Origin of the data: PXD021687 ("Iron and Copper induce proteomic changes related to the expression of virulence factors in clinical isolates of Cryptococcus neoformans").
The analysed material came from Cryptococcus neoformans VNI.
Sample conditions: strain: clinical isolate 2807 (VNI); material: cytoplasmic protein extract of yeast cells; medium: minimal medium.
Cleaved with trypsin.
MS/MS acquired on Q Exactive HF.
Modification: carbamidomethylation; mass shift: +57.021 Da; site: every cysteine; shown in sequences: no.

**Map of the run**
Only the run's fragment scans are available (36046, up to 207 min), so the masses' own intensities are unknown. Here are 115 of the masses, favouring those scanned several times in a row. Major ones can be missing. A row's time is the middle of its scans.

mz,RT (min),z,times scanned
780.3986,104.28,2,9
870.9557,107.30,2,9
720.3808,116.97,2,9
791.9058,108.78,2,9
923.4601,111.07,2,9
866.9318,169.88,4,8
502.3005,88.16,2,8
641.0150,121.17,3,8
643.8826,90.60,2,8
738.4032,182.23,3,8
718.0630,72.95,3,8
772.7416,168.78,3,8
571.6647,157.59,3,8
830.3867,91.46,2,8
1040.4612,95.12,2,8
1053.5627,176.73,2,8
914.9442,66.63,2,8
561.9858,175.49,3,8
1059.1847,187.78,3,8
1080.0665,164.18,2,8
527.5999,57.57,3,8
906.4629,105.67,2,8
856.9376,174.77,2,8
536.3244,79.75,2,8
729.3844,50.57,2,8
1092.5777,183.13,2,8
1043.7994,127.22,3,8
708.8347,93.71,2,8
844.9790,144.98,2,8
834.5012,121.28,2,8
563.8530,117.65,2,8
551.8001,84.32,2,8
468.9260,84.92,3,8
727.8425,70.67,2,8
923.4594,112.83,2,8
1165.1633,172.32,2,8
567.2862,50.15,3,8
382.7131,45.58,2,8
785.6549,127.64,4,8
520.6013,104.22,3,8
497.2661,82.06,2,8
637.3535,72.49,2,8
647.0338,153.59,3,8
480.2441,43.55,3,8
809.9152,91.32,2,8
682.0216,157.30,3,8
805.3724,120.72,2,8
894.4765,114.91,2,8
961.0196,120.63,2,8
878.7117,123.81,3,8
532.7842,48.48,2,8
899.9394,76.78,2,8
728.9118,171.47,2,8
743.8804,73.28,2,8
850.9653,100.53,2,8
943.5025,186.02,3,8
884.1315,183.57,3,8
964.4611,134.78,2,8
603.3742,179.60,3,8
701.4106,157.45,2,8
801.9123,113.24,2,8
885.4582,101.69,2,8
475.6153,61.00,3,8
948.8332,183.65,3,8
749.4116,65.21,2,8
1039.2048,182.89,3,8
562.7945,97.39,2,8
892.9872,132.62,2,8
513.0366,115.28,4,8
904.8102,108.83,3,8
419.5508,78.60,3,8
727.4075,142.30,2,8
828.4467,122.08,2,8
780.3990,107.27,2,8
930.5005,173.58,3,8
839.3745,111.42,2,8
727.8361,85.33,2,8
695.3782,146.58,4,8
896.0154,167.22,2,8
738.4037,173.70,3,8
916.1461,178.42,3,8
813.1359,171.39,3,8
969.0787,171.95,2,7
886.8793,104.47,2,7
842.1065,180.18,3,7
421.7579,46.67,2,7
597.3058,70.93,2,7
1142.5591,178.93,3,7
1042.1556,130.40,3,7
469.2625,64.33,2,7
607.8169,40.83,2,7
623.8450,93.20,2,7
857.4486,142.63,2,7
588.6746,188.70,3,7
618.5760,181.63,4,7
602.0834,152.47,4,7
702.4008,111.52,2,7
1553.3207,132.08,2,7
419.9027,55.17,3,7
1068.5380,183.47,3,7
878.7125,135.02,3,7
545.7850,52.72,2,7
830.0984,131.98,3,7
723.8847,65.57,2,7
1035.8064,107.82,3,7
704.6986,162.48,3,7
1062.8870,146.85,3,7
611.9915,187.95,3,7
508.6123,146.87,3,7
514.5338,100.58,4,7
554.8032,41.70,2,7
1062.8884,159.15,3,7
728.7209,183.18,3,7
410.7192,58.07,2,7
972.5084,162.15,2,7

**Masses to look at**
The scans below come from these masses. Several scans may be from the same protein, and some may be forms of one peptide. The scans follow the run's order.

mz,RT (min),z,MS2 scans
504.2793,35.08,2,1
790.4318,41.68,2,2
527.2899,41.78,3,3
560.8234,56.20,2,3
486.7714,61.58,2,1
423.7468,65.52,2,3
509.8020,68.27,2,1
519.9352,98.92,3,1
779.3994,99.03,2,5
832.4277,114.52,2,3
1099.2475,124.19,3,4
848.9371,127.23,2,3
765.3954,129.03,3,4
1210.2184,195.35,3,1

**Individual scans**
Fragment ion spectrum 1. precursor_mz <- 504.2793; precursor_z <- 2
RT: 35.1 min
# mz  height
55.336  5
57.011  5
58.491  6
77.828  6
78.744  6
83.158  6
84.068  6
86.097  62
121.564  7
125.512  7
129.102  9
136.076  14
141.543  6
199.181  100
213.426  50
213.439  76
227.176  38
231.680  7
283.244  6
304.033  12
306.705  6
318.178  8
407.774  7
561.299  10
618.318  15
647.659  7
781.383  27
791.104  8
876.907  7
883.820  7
Peptide call: IIYGGSVNGK (confidence 90%)
From: Triosephosphate isomerase (CNAG_02035, J9VT31)
Peak annotations: 86.10 (immonium L/I) | 129.10 (y1-H2O) | 136.08 (immonium Y) | 199.18 (a2) | 227.18 (b2) | 318.18 (y3) | 561.30 (y6) | 618.32 (y7) | 781.38 (y8)

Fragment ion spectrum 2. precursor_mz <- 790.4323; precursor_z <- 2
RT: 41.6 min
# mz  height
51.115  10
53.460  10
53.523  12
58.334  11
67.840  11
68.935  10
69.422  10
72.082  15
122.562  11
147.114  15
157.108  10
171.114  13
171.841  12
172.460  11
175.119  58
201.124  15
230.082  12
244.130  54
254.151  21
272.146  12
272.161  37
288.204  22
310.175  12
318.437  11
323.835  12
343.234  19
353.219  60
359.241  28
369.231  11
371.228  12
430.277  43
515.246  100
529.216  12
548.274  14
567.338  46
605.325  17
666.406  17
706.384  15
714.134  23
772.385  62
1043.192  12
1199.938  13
Peptide call: VATVSQAQEVHAAIR (confidence 99%)
From: Triosephosphate isomerase (CNAG_02035, J9VT31)
Peak annotations: 72.08 (immonium V) | 157.11 (y1-H2O) | 171.11 (b2) | 175.12 (y1) | 201.12 (int(TV)) | 254.15 (b3-H2O) | 272.16 (b3) | 288.20 (y2) | 343.23 (a4) | 353.22 (b4-H2O) | 359.24 (y3) | 371.23 (b4) | 430.28 (y4) | 567.34 (y5) | 605.33 (y11++) | 666.41 (y6)

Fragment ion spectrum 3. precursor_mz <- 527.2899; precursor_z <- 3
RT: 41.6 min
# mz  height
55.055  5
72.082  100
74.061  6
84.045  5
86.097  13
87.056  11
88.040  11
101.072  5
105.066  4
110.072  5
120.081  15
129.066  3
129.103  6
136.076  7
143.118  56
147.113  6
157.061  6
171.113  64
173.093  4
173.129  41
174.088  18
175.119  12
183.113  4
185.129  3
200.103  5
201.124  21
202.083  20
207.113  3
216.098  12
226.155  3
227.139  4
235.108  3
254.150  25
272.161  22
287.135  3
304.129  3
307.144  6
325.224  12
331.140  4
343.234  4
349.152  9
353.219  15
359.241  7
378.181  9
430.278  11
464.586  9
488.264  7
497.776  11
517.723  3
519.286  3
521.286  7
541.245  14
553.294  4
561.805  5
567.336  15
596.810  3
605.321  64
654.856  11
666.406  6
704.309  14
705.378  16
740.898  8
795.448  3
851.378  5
The same neutral mass as scan 2, in a different charge state and at about the same time. The peaks in common include scan 2's b2, b3, y1, y3, y4, y5, y6 and y11++.
Peptide call: VATVSQAQEVHAAIR (confidence 99%)
From: Triosephosphate isomerase (CNAG_02035, J9VT31)
Peak annotations: 72.08 (immonium V) | 74.06 (immonium T) | 84.05 (immonium E-H2O) | 86.10 (immonium L/I) | 101.07 (immonium Q) | 110.07 (immonium H) | 143.12 (a2) | 171.11 (b2) | 173.09 (int(AT)) | 173.13 (int(TV-CO)) | 175.12 (y1) | 183.11 (int(TV-H2O)) | 185.13 (int(AI)) | 200.10 (int(QA)) | 201.12 (int(TV)) | 216.10 (int(SQ)) | 254.15 (b3-H2O) | 272.16 (b3) | 287.14 (int(SQA)) | 353.22 (b4-H2O) | 359.24 (y3) | 430.28 (y4) | 497.78 (y9++) | 521.29 (precursor-H2O+++) | 553.29 (y10-NH3++) | 561.81 (y10++) | 567.34 (y5) | 596.81 (y11-NH3++) | 605.32 (y11++) | 654.86 (y12++) | 666.41 (y6) | 705.38 (y13++) | 740.90 (y14++) | 795.45 (y7)

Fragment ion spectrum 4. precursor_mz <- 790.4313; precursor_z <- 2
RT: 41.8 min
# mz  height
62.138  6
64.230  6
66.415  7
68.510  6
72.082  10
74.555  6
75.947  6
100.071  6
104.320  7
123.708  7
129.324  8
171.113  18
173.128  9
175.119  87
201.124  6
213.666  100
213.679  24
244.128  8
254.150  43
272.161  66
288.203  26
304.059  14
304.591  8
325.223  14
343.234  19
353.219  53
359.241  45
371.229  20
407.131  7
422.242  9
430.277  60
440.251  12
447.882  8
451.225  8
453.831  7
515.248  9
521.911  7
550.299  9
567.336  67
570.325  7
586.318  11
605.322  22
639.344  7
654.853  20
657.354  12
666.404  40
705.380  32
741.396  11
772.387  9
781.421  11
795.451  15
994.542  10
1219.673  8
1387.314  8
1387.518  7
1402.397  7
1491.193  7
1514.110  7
The same neutral mass as scan 3, at another charge and at about the same time. Shared peaks include that scan's y3, y4, y5, y6, y7, y11++, y12++ and y13++.
Peptide call: VATVSQAQEVHAAIR (confidence 99%)
From: Triosephosphate isomerase (CNAG_02035, J9VT31)
Peak annotations: 72.08 (immonium V) | 171.11 (b2) | 173.13 (int(TV-CO)) | 175.12 (y1) | 201.12 (int(TV)) | 254.15 (b3-H2O) | 272.16 (b3) | 288.20 (y2) | 343.23 (a4) | 353.22 (b4-H2O) | 359.24 (y3) | 371.23 (b4) | 430.28 (y4) | 440.25 (b5-H2O) | 567.34 (y5) | 586.32 (b6) | 605.32 (y11++) | 639.34 (b7-H2O) | 654.85 (y12++) | 657.35 (b7) | 666.40 (y6) | 705.38 (y13++) | 781.42 (precursor-H2O++) | 795.45 (y7) | 994.54 (y9)

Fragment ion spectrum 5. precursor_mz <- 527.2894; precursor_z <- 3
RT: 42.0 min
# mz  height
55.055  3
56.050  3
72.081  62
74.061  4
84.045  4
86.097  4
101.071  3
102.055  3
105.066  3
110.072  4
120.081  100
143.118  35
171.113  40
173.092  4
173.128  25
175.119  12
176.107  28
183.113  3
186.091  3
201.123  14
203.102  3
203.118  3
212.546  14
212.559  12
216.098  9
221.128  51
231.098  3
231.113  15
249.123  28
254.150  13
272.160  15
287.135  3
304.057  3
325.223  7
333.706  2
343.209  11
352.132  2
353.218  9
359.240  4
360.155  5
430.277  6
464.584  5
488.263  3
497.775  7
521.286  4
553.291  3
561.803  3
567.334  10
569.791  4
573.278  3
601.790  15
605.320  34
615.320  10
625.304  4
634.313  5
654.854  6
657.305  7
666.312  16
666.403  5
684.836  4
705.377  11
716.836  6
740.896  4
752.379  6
The same precursor as scan 3 and at about the same time. Recurring here: scan 3's y5, y6, y9++, y10++, y11++, y12++, y13++ and y14++.
Peptide call: VATVSQAQEVHAAIR (confidence 99%)
From: Triosephosphate isomerase (CNAG_02035, J9VT31)
Peak annotations: 72.08 (immonium V) | 74.06 (immonium T) | 84.05 (immonium E-H2O) | 86.10 (immonium L/I) | 101.07 (immonium Q) | 102.06 (immonium E) | 110.07 (immonium H) | 143.12 (a2) | 171.11 (b2) | 175.12 (y1) | 254.15 (b3-H2O) | 272.16 (b3) | 287.14 (int(SQA)) | 333.71 (y6++) | 353.22 (b4-H2O) | 359.24 (y3) | 430.28 (y4) | 497.78 (y9++) | 521.29 (precursor-H2O+++) | 553.29 (y10-NH3++) | 561.80 (y10++) | 567.33 (y5) | 605.32 (y11++) | 654.85 (y12++) | 666.40 (y6) | 705.38 (y13++) | 740.90 (y14++)

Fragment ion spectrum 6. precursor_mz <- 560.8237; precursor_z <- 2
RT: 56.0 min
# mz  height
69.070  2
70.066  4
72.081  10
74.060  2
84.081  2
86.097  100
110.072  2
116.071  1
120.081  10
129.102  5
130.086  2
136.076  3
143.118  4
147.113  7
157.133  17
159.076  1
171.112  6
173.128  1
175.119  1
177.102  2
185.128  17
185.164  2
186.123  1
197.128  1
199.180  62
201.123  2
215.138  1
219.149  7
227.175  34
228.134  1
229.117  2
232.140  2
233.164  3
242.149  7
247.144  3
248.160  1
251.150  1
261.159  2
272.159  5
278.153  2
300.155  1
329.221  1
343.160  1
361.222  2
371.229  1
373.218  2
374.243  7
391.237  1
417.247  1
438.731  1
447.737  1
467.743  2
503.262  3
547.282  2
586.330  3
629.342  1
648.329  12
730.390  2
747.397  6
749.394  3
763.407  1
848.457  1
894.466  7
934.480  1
Peptide call: IIFVTNNATK (confidence 99%)
From: 4-nitrophenylphosphatase (CNAG_03957, J9VGF3)
Peak annotations: 72.08 (immonium V) | 74.06 (immonium T) | 84.08 (immonium K-NH3) | 86.10 (immonium L/I) | 120.08 (immonium F) | 129.10 (y1-H2O) | 130.09 (y1-NH3) | 147.11 (y1) | 173.13 (int(VT-CO)) | 199.18 (a2) | 201.12 (int(VT)) | 219.15 (int(FV-CO)) | 227.18 (b2) | 233.16 (int(IF-CO)) | 247.14 (int(FV)) | 248.16 (y2) | 261.16 (int(IF)) | 374.24 (b3) | 438.73 (y8-H2O++) | 447.74 (y8++) | 547.28 (y5) | 648.33 (y6) | 747.40 (y7) | 894.47 (y8)
Likely co-fragmented peptide: IAGFTTHLMK [z=2] - 185.13 (b2) | 242.15 (b3) | 278.15 (y2) | 391.24 (y3) | 629.34 (y5) | 730.39 (y6) | 934.48 (y8)

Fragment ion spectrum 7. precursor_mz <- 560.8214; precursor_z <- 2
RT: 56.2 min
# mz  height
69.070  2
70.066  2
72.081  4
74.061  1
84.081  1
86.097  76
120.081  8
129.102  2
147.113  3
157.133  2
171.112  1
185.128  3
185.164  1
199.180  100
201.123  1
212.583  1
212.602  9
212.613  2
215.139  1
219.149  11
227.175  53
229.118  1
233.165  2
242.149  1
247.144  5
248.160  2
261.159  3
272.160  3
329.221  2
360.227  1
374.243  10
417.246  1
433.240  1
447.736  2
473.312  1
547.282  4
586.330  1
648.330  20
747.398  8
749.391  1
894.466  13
Same precursor as scan 6 and at about the same time. The peaks in common include scan 6's b3, y1, y2, y5, y6, y7, y8 and y8++.
Peptide call: IIFVTNNATK (confidence 99%)
From: 4-nitrophenylphosphatase (CNAG_03957, J9VGF3)
Peak annotations: 72.08 (immonium V) | 74.06 (immonium T) | 84.08 (immonium K-NH3) | 86.10 (immonium L/I) | 120.08 (immonium F) | 129.10 (y1-H2O) | 147.11 (y1) | 199.18 (a2) | 201.12 (int(VT)) | 219.15 (int(FV-CO)) | 227.18 (b2) | 233.17 (int(IF-CO)) | 247.14 (int(FV)) | 248.16 (y2) | 261.16 (int(IF)) | 360.23 (int(IFV)) | 374.24 (b3) | 433.24 (y4) | 447.74 (y8++) | 473.31 (b4) | 547.28 (y5) | 648.33 (y6) | 747.40 (y7) | 894.47 (y8)

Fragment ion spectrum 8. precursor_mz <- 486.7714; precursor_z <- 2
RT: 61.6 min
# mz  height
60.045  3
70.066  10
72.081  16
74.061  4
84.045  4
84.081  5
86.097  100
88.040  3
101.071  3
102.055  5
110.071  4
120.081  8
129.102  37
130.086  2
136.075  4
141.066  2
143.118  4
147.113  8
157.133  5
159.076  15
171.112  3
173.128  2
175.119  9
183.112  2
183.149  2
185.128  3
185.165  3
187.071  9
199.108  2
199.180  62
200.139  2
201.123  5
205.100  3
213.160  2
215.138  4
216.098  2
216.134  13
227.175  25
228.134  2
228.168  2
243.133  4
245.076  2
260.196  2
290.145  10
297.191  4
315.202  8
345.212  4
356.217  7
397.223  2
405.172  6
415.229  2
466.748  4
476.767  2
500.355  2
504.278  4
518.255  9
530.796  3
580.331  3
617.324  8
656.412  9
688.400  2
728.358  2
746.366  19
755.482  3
Peptide call: LIEVIDDR (confidence 99%)
From: Vacuolar protein sorting-associated protein 74 (CNAG_04806, J9W081)
Peak annotations: 72.08 (immonium V) | 84.05 (immonium E-H2O) | 86.10 (immonium L/I) | 88.04 (immonium D) | 102.06 (immonium E) | 175.12 (y1) | 185.17 (int(VI-CO)) | 199.18 (a2) | 213.16 (int(VI)) | 215.14 (int(IE-CO)) | 227.18 (b2) | 243.13 (int(IE)) | 290.15 (y2) | 356.22 (b3) | 405.17 (y3) | 518.26 (y4) | 617.32 (y5) | 728.36 (y6-H2O) | 746.37 (y6)

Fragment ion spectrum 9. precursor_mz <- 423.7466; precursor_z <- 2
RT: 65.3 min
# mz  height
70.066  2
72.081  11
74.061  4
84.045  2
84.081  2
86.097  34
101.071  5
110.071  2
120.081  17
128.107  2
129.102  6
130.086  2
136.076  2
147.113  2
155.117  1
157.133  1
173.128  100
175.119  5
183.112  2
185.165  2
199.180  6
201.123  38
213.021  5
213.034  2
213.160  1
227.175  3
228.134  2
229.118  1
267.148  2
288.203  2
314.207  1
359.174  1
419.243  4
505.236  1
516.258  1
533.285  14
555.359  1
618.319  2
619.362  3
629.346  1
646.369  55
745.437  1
Peptide call: TVLNMLR (confidence 99%)
From: 4-nitrophenylphosphatase (CNAG_03957, J9VGF3)
Peak annotations: 72.08 (immonium V) | 74.06 (a1) | 86.10 (immonium L/I) | 173.13 (a2) | 175.12 (y1) | 183.11 (b2-H2O) | 185.17 (int(VL-CO)) | 201.12 (b2) | 213.16 (int(VL)) | 228.13 (int(LN)) | 267.15 (y4++) | 288.20 (y2) | 314.21 (b3) | 359.17 (int(LNM)) | 419.24 (y3) | 516.26 (y4-NH3) | 533.29 (y4) | 629.35 (y5-NH3) | 646.37 (y5) | 745.44 (y6)

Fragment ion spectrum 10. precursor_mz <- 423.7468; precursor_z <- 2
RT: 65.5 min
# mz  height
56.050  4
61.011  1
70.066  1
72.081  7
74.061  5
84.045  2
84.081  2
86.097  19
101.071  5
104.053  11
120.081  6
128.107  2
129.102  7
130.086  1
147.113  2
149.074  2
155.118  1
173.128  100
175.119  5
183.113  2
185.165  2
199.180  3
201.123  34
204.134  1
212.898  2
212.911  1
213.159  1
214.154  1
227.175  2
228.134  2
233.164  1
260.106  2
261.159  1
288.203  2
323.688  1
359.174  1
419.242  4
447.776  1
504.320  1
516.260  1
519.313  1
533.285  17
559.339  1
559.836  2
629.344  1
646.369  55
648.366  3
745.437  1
The same precursor as scan 9 and at about the same time. Shared peaks include that scan's b2, y1, y2, y3, y4, y5 and y6.
Peptide call: TVLNMLR (confidence 99%)
From: 4-nitrophenylphosphatase (CNAG_03957, J9VGF3)
Peak annotations: 72.08 (immonium V) | 74.06 (a1) | 86.10 (immonium L/I) | 104.05 (immonium M) | 173.13 (a2) | 175.12 (y1) | 183.11 (b2-H2O) | 185.17 (int(VL-CO)) | 201.12 (b2) | 213.16 (int(VL)) | 228.13 (int(LN)) | 288.20 (y2) | 323.69 (y5++) | 359.17 (int(LNM)) | 419.24 (y3) | 516.26 (y4-NH3) | 533.29 (y4) | 629.34 (y5-NH3) | 646.37 (y5) | 745.44 (y6)

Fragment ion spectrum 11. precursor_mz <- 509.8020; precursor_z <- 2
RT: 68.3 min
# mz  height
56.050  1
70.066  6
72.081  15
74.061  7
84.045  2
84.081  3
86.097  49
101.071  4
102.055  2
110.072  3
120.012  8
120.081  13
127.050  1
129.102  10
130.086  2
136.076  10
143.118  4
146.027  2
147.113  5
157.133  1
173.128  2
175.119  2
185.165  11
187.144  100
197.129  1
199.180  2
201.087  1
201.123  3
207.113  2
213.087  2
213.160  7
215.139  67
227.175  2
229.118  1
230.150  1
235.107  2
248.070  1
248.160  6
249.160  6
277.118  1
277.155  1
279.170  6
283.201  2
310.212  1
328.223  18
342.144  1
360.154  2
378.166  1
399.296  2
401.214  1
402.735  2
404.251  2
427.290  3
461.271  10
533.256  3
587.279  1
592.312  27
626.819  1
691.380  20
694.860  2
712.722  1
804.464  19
Peptide call: TLLVMGGVTK (confidence 99%)
From: 4-nitrophenylphosphatase (CNAG_03957, J9VGF3)
Peak annotations: 72.08 (immonium V) | 74.06 (a1) | 84.08 (immonium K-NH3) | 86.10 (immonium L/I) | 129.10 (y1-H2O) | 130.09 (y1-NH3) | 147.11 (y1) | 173.13 (int(VT-CO)) | 185.17 (int(LV-CO)) | 187.14 (a2) | 197.13 (b2-H2O) | 199.18 (int(LL-CO)) | 201.12 (int(VT)) | 213.16 (int(LV)) | 215.14 (b2) | 227.18 (int(LL)) | 230.15 (y2-H2O) | 248.16 (y2) | 310.21 (b3-H2O) | 328.22 (b3) | 399.30 (a4) | 402.74 (y8++) | 404.25 (y4) | 427.29 (b4) | 461.27 (y5) | 592.31 (y6) | 691.38 (y7) | 804.46 (y8)

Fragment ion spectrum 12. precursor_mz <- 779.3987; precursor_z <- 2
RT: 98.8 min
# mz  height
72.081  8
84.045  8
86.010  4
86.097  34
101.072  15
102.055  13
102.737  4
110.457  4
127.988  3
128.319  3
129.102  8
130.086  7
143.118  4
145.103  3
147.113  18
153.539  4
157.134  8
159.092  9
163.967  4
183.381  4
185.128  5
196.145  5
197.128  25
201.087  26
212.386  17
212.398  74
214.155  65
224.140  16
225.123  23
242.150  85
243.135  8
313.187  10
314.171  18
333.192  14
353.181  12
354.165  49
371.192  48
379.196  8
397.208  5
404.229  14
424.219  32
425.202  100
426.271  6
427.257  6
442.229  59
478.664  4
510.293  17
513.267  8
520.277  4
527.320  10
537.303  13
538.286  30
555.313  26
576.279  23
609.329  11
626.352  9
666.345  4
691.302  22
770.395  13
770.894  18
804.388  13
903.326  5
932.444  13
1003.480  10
Peptide call: QLEAIAGAIDGDAWK (confidence 99%)
From: Triosephosphate isomerase (CNAG_02035, J9VT31)
Peak annotations: 84.05 (immonium E-H2O) | 86.10 (immonium L/I) | 101.07 (a1) | 102.06 (immonium E) | 129.10 (y1-H2O) | 130.09 (y1-NH3) | 147.11 (y1) | 157.13 (int(AI-CO)) | 159.09 (immonium W) | 185.13 (int(AI)) | 201.09 (int(EA)) | 214.16 (a2) | 224.14 (b2-H2O) | 225.12 (b2-NH3) | 242.15 (b2) | 243.14 (int(LE)) | 313.19 (int(AIAG)) | 314.17 (int(LEA)) | 333.19 (y2) | 353.18 (b3-H2O) | 354.17 (b3-NH3) | 371.19 (b3) | 404.23 (y3) | 424.22 (b4-H2O) | 425.20 (b4-NH3) | 427.26 (int(LEAI)) | 442.23 (b4) | 527.32 (a5) | 537.30 (b5-H2O) | 538.29 (b5-NH3) | 555.31 (b5) | 576.28 (y5) | 609.33 (b6-NH3) | 626.35 (b6) | 666.35 (b7-NH3) | 691.30 (y6) | 770.40 (precursor-H2O++) | 770.89 (precursor-H2O++ isotope) | 804.39 (y7) | 932.44 (y9) | 1003.48 (y10)

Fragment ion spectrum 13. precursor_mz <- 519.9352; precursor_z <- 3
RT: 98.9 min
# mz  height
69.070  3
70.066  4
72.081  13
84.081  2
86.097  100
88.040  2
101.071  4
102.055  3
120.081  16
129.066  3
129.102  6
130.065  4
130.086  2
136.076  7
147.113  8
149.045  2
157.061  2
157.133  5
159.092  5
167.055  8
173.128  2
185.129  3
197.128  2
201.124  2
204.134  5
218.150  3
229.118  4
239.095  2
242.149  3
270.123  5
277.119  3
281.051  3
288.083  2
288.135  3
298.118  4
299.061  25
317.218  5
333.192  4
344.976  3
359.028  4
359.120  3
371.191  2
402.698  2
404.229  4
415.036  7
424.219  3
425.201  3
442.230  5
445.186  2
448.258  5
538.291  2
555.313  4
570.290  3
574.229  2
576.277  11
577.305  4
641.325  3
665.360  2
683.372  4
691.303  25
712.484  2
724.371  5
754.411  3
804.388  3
Same neutral mass as scan 12, in a different charge state and at about the same time. The peaks in common include scan 12's b4, b5, y1, y2, y3, y5, y6 and y7.
Peptide call: QLEAIAGAIDGDAWK (confidence 99%)
From: Triosephosphate isomerase (CNAG_02035, J9VT31)
Peak annotations: 84.08 (immonium K-NH3) | 86.10 (immonium L/I) | 88.04 (immonium D) | 101.07 (a1) | 102.06 (immonium E) | 129.07 (int(AG)) | 129.10 (y1-H2O) | 130.09 (y1-NH3) | 147.11 (y1) | 157.13 (int(AI-CO)) | 159.09 (immonium W) | 185.13 (int(AI)) | 201.12 (int(ID-CO)) | 229.12 (int(ID)) | 242.15 (b2) | 288.08 (int(DGD)) | 333.19 (y2) | 359.12 (int(DGDA)) | 371.19 (b3) | 402.70 (y7++) | 404.23 (y3) | 424.22 (b4-H2O) | 425.20 (b4-NH3) | 442.23 (b4) | 538.29 (b5-NH3) | 555.31 (b5) | 576.28 (y5) | 665.36 (b7-H2O) | 683.37 (b7) | 691.30 (y6) | 754.41 (b8) | 804.39 (y7)

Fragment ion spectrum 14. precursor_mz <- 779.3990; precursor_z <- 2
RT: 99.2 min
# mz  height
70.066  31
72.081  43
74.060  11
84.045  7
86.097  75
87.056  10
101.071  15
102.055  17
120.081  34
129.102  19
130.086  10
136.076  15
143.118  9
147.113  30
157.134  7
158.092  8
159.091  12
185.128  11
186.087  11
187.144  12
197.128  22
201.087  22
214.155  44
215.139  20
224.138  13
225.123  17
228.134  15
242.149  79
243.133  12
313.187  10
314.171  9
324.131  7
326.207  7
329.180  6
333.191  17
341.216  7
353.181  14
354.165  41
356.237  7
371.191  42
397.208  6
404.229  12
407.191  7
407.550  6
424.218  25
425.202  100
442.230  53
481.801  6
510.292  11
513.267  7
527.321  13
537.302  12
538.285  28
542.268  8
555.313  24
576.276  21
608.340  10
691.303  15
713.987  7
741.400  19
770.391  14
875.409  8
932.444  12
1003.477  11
Same neutral mass as scan 13, in a different charge state and at about the same time. Recurring here: that scan's b3, b4, b5, y1, y2, y3, y5 and y6.
Peptide call: QLEAIAGAIDGDAWK (confidence 99%)
From: Triosephosphate isomerase (CNAG_02035, J9VT31)
Peak annotations: 84.05 (immonium E-H2O) | 86.10 (immonium L/I) | 101.07 (a1) | 102.06 (immonium E) | 129.10 (y1-H2O) | 130.09 (y1-NH3) | 147.11 (y1) | 157.13 (int(AI-CO)) | 159.09 (immonium W) | 185.13 (int(AI)) | 201.09 (int(EA)) | 214.16 (a2) | 215.14 (int(LE-CO)) | 224.14 (b2-H2O) | 225.12 (b2-NH3) | 242.15 (b2) | 243.13 (int(LE)) | 313.19 (int(AIAG)) | 314.17 (int(LEA)) | 333.19 (y2) | 353.18 (b3-H2O) | 354.17 (b3-NH3) | 371.19 (b3) | 404.23 (y3) | 424.22 (b4-H2O) | 425.20 (b4-NH3) | 442.23 (b4) | 527.32 (a5) | 537.30 (b5-H2O) | 538.29 (b5-NH3) | 555.31 (b5) | 576.28 (y5) | 608.34 (b6-H2O) | 691.30 (y6) | 770.39 (precursor-H2O++) | 932.44 (y9) | 1003.48 (y10)

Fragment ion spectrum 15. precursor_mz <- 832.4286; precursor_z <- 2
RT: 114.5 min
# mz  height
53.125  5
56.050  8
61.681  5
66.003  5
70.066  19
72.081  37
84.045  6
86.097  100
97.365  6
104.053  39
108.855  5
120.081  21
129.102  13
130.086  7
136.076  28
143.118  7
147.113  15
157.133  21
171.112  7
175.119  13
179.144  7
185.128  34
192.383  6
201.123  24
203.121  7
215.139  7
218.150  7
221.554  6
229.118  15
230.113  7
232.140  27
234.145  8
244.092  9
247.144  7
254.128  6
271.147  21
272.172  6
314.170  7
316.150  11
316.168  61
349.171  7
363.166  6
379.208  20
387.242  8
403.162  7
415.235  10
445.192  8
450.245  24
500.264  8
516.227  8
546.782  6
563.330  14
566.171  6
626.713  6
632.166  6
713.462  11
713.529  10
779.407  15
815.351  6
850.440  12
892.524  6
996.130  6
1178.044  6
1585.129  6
Peptide call: ALMVGDNLATDIAFGR (confidence 99%)
From: 4-nitrophenylphosphatase (CNAG_03957, J9VGF3)
Peak annotations: 72.08 (immonium V) | 86.10 (immonium L/I) | 104.05 (immonium M) | 120.08 (immonium F) | 157.13 (a2) | 175.12 (y1) | 185.13 (b2) | 201.12 (int(DI-CO)) | 229.12 (int(DI)) | 232.14 (y2) | 316.17 (b3) | 379.21 (y3) | 387.24 (a4) | 403.16 (int(MVGD)) | 415.24 (b4) | 450.25 (y4) | 563.33 (y5) | 779.41 (y7) | 850.44 (y8)

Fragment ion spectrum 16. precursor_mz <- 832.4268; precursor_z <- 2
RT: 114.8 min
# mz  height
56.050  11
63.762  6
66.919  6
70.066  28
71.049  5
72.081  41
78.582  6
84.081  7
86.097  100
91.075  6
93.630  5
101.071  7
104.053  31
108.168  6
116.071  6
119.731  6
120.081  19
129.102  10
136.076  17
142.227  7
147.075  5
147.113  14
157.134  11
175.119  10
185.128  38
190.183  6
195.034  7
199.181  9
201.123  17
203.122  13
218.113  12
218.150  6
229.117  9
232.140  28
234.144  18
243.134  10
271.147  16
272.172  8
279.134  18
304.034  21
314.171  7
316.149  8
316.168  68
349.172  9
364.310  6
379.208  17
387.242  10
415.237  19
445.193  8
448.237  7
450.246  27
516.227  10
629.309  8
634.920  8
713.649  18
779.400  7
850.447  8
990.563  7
Same precursor as scan 15 and at about the same time. The peaks in common include that scan's b3, b4, y1, y2, y3, y4, y7 and y8.
Peptide call: ALMVGDNLATDIAFGR (confidence 99%)
From: 4-nitrophenylphosphatase (CNAG_03957, J9VGF3)
Peak annotations: 72.08 (immonium V) | 86.10 (immonium L/I) | 104.05 (immonium M) | 120.08 (immonium F) | 157.13 (a2) | 175.12 (y1) | 185.13 (b2) | 201.12 (int(DI-CO)) | 229.12 (int(DI)) | 232.14 (y2) | 316.17 (b3) | 379.21 (y3) | 387.24 (a4) | 415.24 (b4) | 450.25 (y4) | 779.40 (y7) | 850.45 (y8)

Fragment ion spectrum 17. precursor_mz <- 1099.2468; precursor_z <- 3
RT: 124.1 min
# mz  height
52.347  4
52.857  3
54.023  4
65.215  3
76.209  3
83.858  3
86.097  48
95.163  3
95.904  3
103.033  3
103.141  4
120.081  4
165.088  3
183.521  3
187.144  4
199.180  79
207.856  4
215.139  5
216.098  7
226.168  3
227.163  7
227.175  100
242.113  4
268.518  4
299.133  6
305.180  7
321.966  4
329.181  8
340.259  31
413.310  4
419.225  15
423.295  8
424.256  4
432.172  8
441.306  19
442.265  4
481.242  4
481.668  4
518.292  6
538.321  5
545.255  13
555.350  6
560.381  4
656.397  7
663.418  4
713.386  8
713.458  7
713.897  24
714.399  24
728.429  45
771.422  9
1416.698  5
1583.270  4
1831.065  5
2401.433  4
Peptide call: LILTNTDPTFPTHGDVFPGSGSLSIPIVNASK (confidence 90%)
From: 4-nitrophenylphosphatase (CNAG_03957, J9VGF3)
Peak annotations: 86.10 (immonium L/I) | 120.08 (immonium F) | 187.14 (int(LT-CO)) | 199.18 (a2) | 215.14 (int(LT)) | 216.10 (int(TN)) | 227.18 (b2) | 242.11 (int(PGS)) | 299.13 (int(PGSG)) | 305.18 (y3) | 329.18 (int(LTN)) | 340.26 (b3) | 413.31 (a4) | 419.23 (y4) | 423.30 (b4-H2O) | 424.26 (int(PIVN)) | 432.17 (int(TNTD)) | 441.31 (b4) | 442.27 (int(ILTN)) | 518.29 (y5) | 538.32 (b5-NH3) | 555.35 (b5) | 656.40 (b6) | 713.90 (y15++) | 714.40 (y15++ isotope) | 728.43 (y7) | 771.42 (b7)

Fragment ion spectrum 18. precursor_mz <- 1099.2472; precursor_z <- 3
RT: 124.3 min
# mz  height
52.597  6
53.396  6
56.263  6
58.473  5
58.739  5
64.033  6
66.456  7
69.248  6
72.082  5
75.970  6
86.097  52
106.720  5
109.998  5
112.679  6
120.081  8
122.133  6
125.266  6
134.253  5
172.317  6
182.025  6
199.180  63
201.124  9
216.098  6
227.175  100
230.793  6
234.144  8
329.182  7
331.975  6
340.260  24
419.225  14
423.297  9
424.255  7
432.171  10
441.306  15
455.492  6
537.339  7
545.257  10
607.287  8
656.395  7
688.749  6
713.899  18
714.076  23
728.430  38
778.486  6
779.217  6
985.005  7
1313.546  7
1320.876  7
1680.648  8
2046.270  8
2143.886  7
The same precursor as scan 17 and at about the same time. The peaks in common include that scan's b2, b3, b4, b6, y4, y7 and y15++.
Peptide call: LILTNTDPTFPTHGDVFPGSGSLSIPIVNASK (confidence 90%)
From: 4-nitrophenylphosphatase (CNAG_03957, J9VGF3)
Peak annotations: 72.08 (immonium V) | 86.10 (immonium L/I) | 120.08 (immonium F) | 199.18 (a2) | 201.12 (int(SL)) | 216.10 (int(TN)) | 227.18 (b2) | 234.14 (y2) | 329.18 (int(LTN)) | 340.26 (b3) | 419.23 (y4) | 423.30 (b4-H2O) | 424.26 (int(PIVN)) | 432.17 (int(TNTD)) | 441.31 (b4) | 537.34 (b5-H2O) | 607.29 (int(PTHGDV)) | 656.40 (b6) | 713.90 (y15++) | 728.43 (y7)

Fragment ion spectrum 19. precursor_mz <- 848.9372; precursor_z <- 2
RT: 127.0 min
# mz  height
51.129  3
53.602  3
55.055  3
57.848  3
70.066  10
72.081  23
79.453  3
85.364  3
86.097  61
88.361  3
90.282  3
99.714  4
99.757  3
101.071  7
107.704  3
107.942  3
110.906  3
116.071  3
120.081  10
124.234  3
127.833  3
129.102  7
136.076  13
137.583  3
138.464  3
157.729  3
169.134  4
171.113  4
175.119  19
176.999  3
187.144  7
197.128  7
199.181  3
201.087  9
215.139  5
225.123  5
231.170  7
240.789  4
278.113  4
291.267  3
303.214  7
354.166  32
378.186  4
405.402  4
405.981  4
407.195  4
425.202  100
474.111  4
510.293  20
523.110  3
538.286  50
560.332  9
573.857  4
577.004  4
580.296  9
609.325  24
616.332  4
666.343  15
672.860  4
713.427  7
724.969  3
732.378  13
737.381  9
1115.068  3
Peptide call: [-17.0265]-QLEAIAGAIDGDAWKR (confidence 99%)
From: Triosephosphate isomerase (CNAG_02035, J9VT31)
Peak annotations: 86.10 (immonium L/I) | 101.07 (immonium Q) | 175.12 (y1) | 197.13 (a2) | 201.09 (int(EA)) | 225.12 (b2) | 303.21 (y2) | 354.17 (b3) | 407.20 (b4-H2O) | 425.20 (b4) | 510.29 (a5) | 538.29 (b5) | 560.33 (y4) | 580.30 (y11++) | 609.33 (b6) | 666.34 (b7) | 732.38 (y6) | 737.38 (b8)

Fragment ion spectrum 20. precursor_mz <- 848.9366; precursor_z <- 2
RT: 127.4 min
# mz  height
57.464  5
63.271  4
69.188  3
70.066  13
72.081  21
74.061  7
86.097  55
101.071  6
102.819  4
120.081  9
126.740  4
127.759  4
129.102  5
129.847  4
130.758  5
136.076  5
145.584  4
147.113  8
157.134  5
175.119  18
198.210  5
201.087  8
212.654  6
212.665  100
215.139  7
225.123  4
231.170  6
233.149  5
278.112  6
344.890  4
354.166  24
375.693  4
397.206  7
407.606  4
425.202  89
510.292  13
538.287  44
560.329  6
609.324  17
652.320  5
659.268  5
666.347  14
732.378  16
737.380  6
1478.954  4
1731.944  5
The same precursor as scan 19 and at about the same time. The peaks in common include that scan's b4, b5, b6, b7, b8, y1, y4 and y6.
Peptide call: [-17.0265]-QLEAIAGAIDGDAWKR (confidence 99%)
From: Triosephosphate isomerase (CNAG_02035, J9VT31)
Peak annotations: 86.10 (immonium L/I) | 101.07 (immonium Q) | 175.12 (y1) | 201.09 (int(EA)) | 225.12 (b2) | 354.17 (b3) | 397.21 (a4) | 425.20 (b4) | 510.29 (a5) | 538.29 (b5) | 560.33 (y4) | 609.32 (b6) | 666.35 (b7) | 732.38 (y6) | 737.38 (b8)

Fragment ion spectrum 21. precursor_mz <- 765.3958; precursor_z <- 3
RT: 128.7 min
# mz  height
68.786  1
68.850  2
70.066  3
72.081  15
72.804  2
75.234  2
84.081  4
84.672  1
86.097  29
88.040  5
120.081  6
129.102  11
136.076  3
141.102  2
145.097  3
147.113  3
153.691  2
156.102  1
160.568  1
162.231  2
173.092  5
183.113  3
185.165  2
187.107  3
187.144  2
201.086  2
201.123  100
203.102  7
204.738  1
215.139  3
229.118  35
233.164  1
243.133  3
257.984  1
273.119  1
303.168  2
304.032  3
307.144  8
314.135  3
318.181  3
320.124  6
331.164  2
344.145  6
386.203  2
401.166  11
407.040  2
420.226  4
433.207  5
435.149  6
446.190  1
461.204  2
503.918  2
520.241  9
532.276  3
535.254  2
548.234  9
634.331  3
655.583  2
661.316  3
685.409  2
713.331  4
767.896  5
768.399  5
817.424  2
Peptide call: DIDGFLVGGASLKPEFIDICK (confidence 99%)
From: Triosephosphate isomerase (CNAG_02035, J9VT31)
Peak annotations: 70.07 (immonium P) | 72.08 (immonium V) | 84.08 (immonium K-NH3) | 86.10 (immonium L/I) | 88.04 (a1) | 120.08 (immonium F) | 129.10 (y1-H2O) | 147.11 (y1) | 201.12 (a2) | 229.12 (b2) | 273.12 (int(GGAS)) | 307.14 (y2) | 318.18 (int(GFL)) | 320.12 (int(DGF)) | 344.15 (b3) | 401.17 (b4) | 420.23 (y3) | 433.21 (int(IDGF)) | 520.24 (a5) | 535.25 (y4) | 548.23 (b5) | 661.32 (b6) | 767.90 (y14++) | 768.40 (y14++ isotope)

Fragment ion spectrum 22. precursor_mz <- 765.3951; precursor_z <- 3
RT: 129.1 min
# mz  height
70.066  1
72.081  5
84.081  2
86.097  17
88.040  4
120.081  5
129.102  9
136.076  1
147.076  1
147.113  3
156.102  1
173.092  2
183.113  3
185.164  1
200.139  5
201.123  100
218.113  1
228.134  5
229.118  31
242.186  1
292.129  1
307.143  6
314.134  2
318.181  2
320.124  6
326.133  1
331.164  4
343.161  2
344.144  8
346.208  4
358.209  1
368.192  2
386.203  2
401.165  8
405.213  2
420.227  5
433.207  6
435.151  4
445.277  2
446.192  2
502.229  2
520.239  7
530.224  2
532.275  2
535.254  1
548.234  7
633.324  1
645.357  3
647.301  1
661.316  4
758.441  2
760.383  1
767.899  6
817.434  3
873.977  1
The same precursor as scan 21 and at about the same time. Recurring here: scan 21's b4, b5, b6, y1, y2, y3, y4 and y14++.
Peptide call: DIDGFLVGGASLKPEFIDICK (confidence 99%)
From: Triosephosphate isomerase (CNAG_02035, J9VT31)
Peak annotations: 70.07 (immonium P) | 72.08 (immonium V) | 84.08 (immonium K-NH3) | 86.10 (immonium L/I) | 88.04 (a1) | 120.08 (immonium F) | 129.10 (y1-H2O) | 147.11 (y1) | 201.12 (a2) | 229.12 (b2) | 242.19 (int(LK)) | 307.14 (y2) | 318.18 (int(GFL)) | 320.12 (int(DGF)) | 326.13 (b3-H2O) | 344.14 (b3) | 401.17 (b4) | 420.23 (y3) | 433.21 (int(IDGF)) | 502.23 (int(IDIC)) | 520.24 (a5) | 530.22 (b5-H2O) | 535.25 (y4) | 548.23 (b5) | 633.32 (a6) | 661.32 (b6) | 760.38 (b7) | 767.90 (y14++) | 817.43 (y15++) | 873.98 (y16++)

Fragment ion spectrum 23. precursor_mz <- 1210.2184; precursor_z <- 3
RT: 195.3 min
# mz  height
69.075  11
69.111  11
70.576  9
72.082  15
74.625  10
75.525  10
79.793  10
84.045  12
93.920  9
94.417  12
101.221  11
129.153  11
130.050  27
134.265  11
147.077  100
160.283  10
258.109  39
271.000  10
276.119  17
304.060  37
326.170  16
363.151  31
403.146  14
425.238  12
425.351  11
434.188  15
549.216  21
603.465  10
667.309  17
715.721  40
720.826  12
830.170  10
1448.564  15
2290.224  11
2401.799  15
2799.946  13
Peptide call: YEQVFGENPNEVVPDLVMNSFGDLAMLADASEQ (confidence 60%)
From: 4-nitrophenylphosphatase (CNAG_03957, J9VGF3), if the peptide is right
Peak annotations: 72.08 (immonium V) | 84.05 (immonium E-H2O) | 130.05 (y1-NH3) | 147.08 (y1) | 258.11 (y2-H2O) | 276.12 (y2) | 326.17 (int(PDL)) | 363.15 (y3) | 403.15 (int(DASE)) | 425.24 (int(EVVP)) | 434.19 (y4) | 549.22 (y5) | 667.31 (b5)

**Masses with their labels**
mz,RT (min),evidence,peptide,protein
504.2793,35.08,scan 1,IIYGGSVNGK,Triosephosphate isomerase (J9VT31)
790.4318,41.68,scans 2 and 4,VATVSQAQEVHAAIR,Triosephosphate isomerase (J9VT31)
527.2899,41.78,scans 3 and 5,VATVSQAQEVHAAIR,Triosephosphate isomerase (J9VT31)
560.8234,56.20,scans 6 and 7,IIFVTNNATK,4-nitrophenylphosphatase (J9VGF3)
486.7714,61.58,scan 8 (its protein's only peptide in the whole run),LIEVIDDR,Vacuolar protein sorting-associated protein 74 (J9W081) (rests on one peptide)
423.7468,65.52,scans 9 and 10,TVLNMLR,4-nitrophenylphosphatase (J9VGF3)
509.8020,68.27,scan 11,TLLVMGGVTK,4-nitrophenylphosphatase (J9VGF3)
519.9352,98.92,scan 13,QLEAIAGAIDGDAWK,Triosephosphate isomerase (J9VT31)
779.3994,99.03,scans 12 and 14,QLEAIAGAIDGDAWK,Triosephosphate isomerase (J9VT31)
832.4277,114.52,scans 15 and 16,ALMVGDNLATDIAFGR,4-nitrophenylphosphatase (J9VGF3)
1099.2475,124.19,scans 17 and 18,LILTNTDPTFPTHGDVFPGSGSLSIPIVNASK,4-nitrophenylphosphatase (J9VGF3)
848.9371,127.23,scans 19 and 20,[-17.0265]-QLEAIAGAIDGDAWKR,Triosephosphate isomerase (J9VT31)
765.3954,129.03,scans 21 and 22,DIDGFLVGGASLKPEFIDICK,Triosephosphate isomerase (J9VT31)
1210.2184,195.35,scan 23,YEQVFGENPNEVVPDLVMNSFGDLAMLADASEQ (uncertain),"4-nitrophenylphosphatase (J9VGF3), if the peptide is right"

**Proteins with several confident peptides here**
- Scans 1, 2, 3, 4, 5, 12, 13, 14, 19, 20, 21 and 22: 5 peptides of Triosephosphate isomerase (CNAG_02035, J9VT31). These scans cover residues 145-160, 176-190, 207-216 and 226-246 of its 251 residues.
- Scans 6, 7, 9, 10, 11, 15, 16, 17 and 18: 5 peptides of 4-nitrophenylphosphatase (CNAG_03957, J9VGF3). These scans cover residues 42-48, 54-63, 182-213, 241-256 and 262-271 of its 304 residues. Scan 23 may belong here too.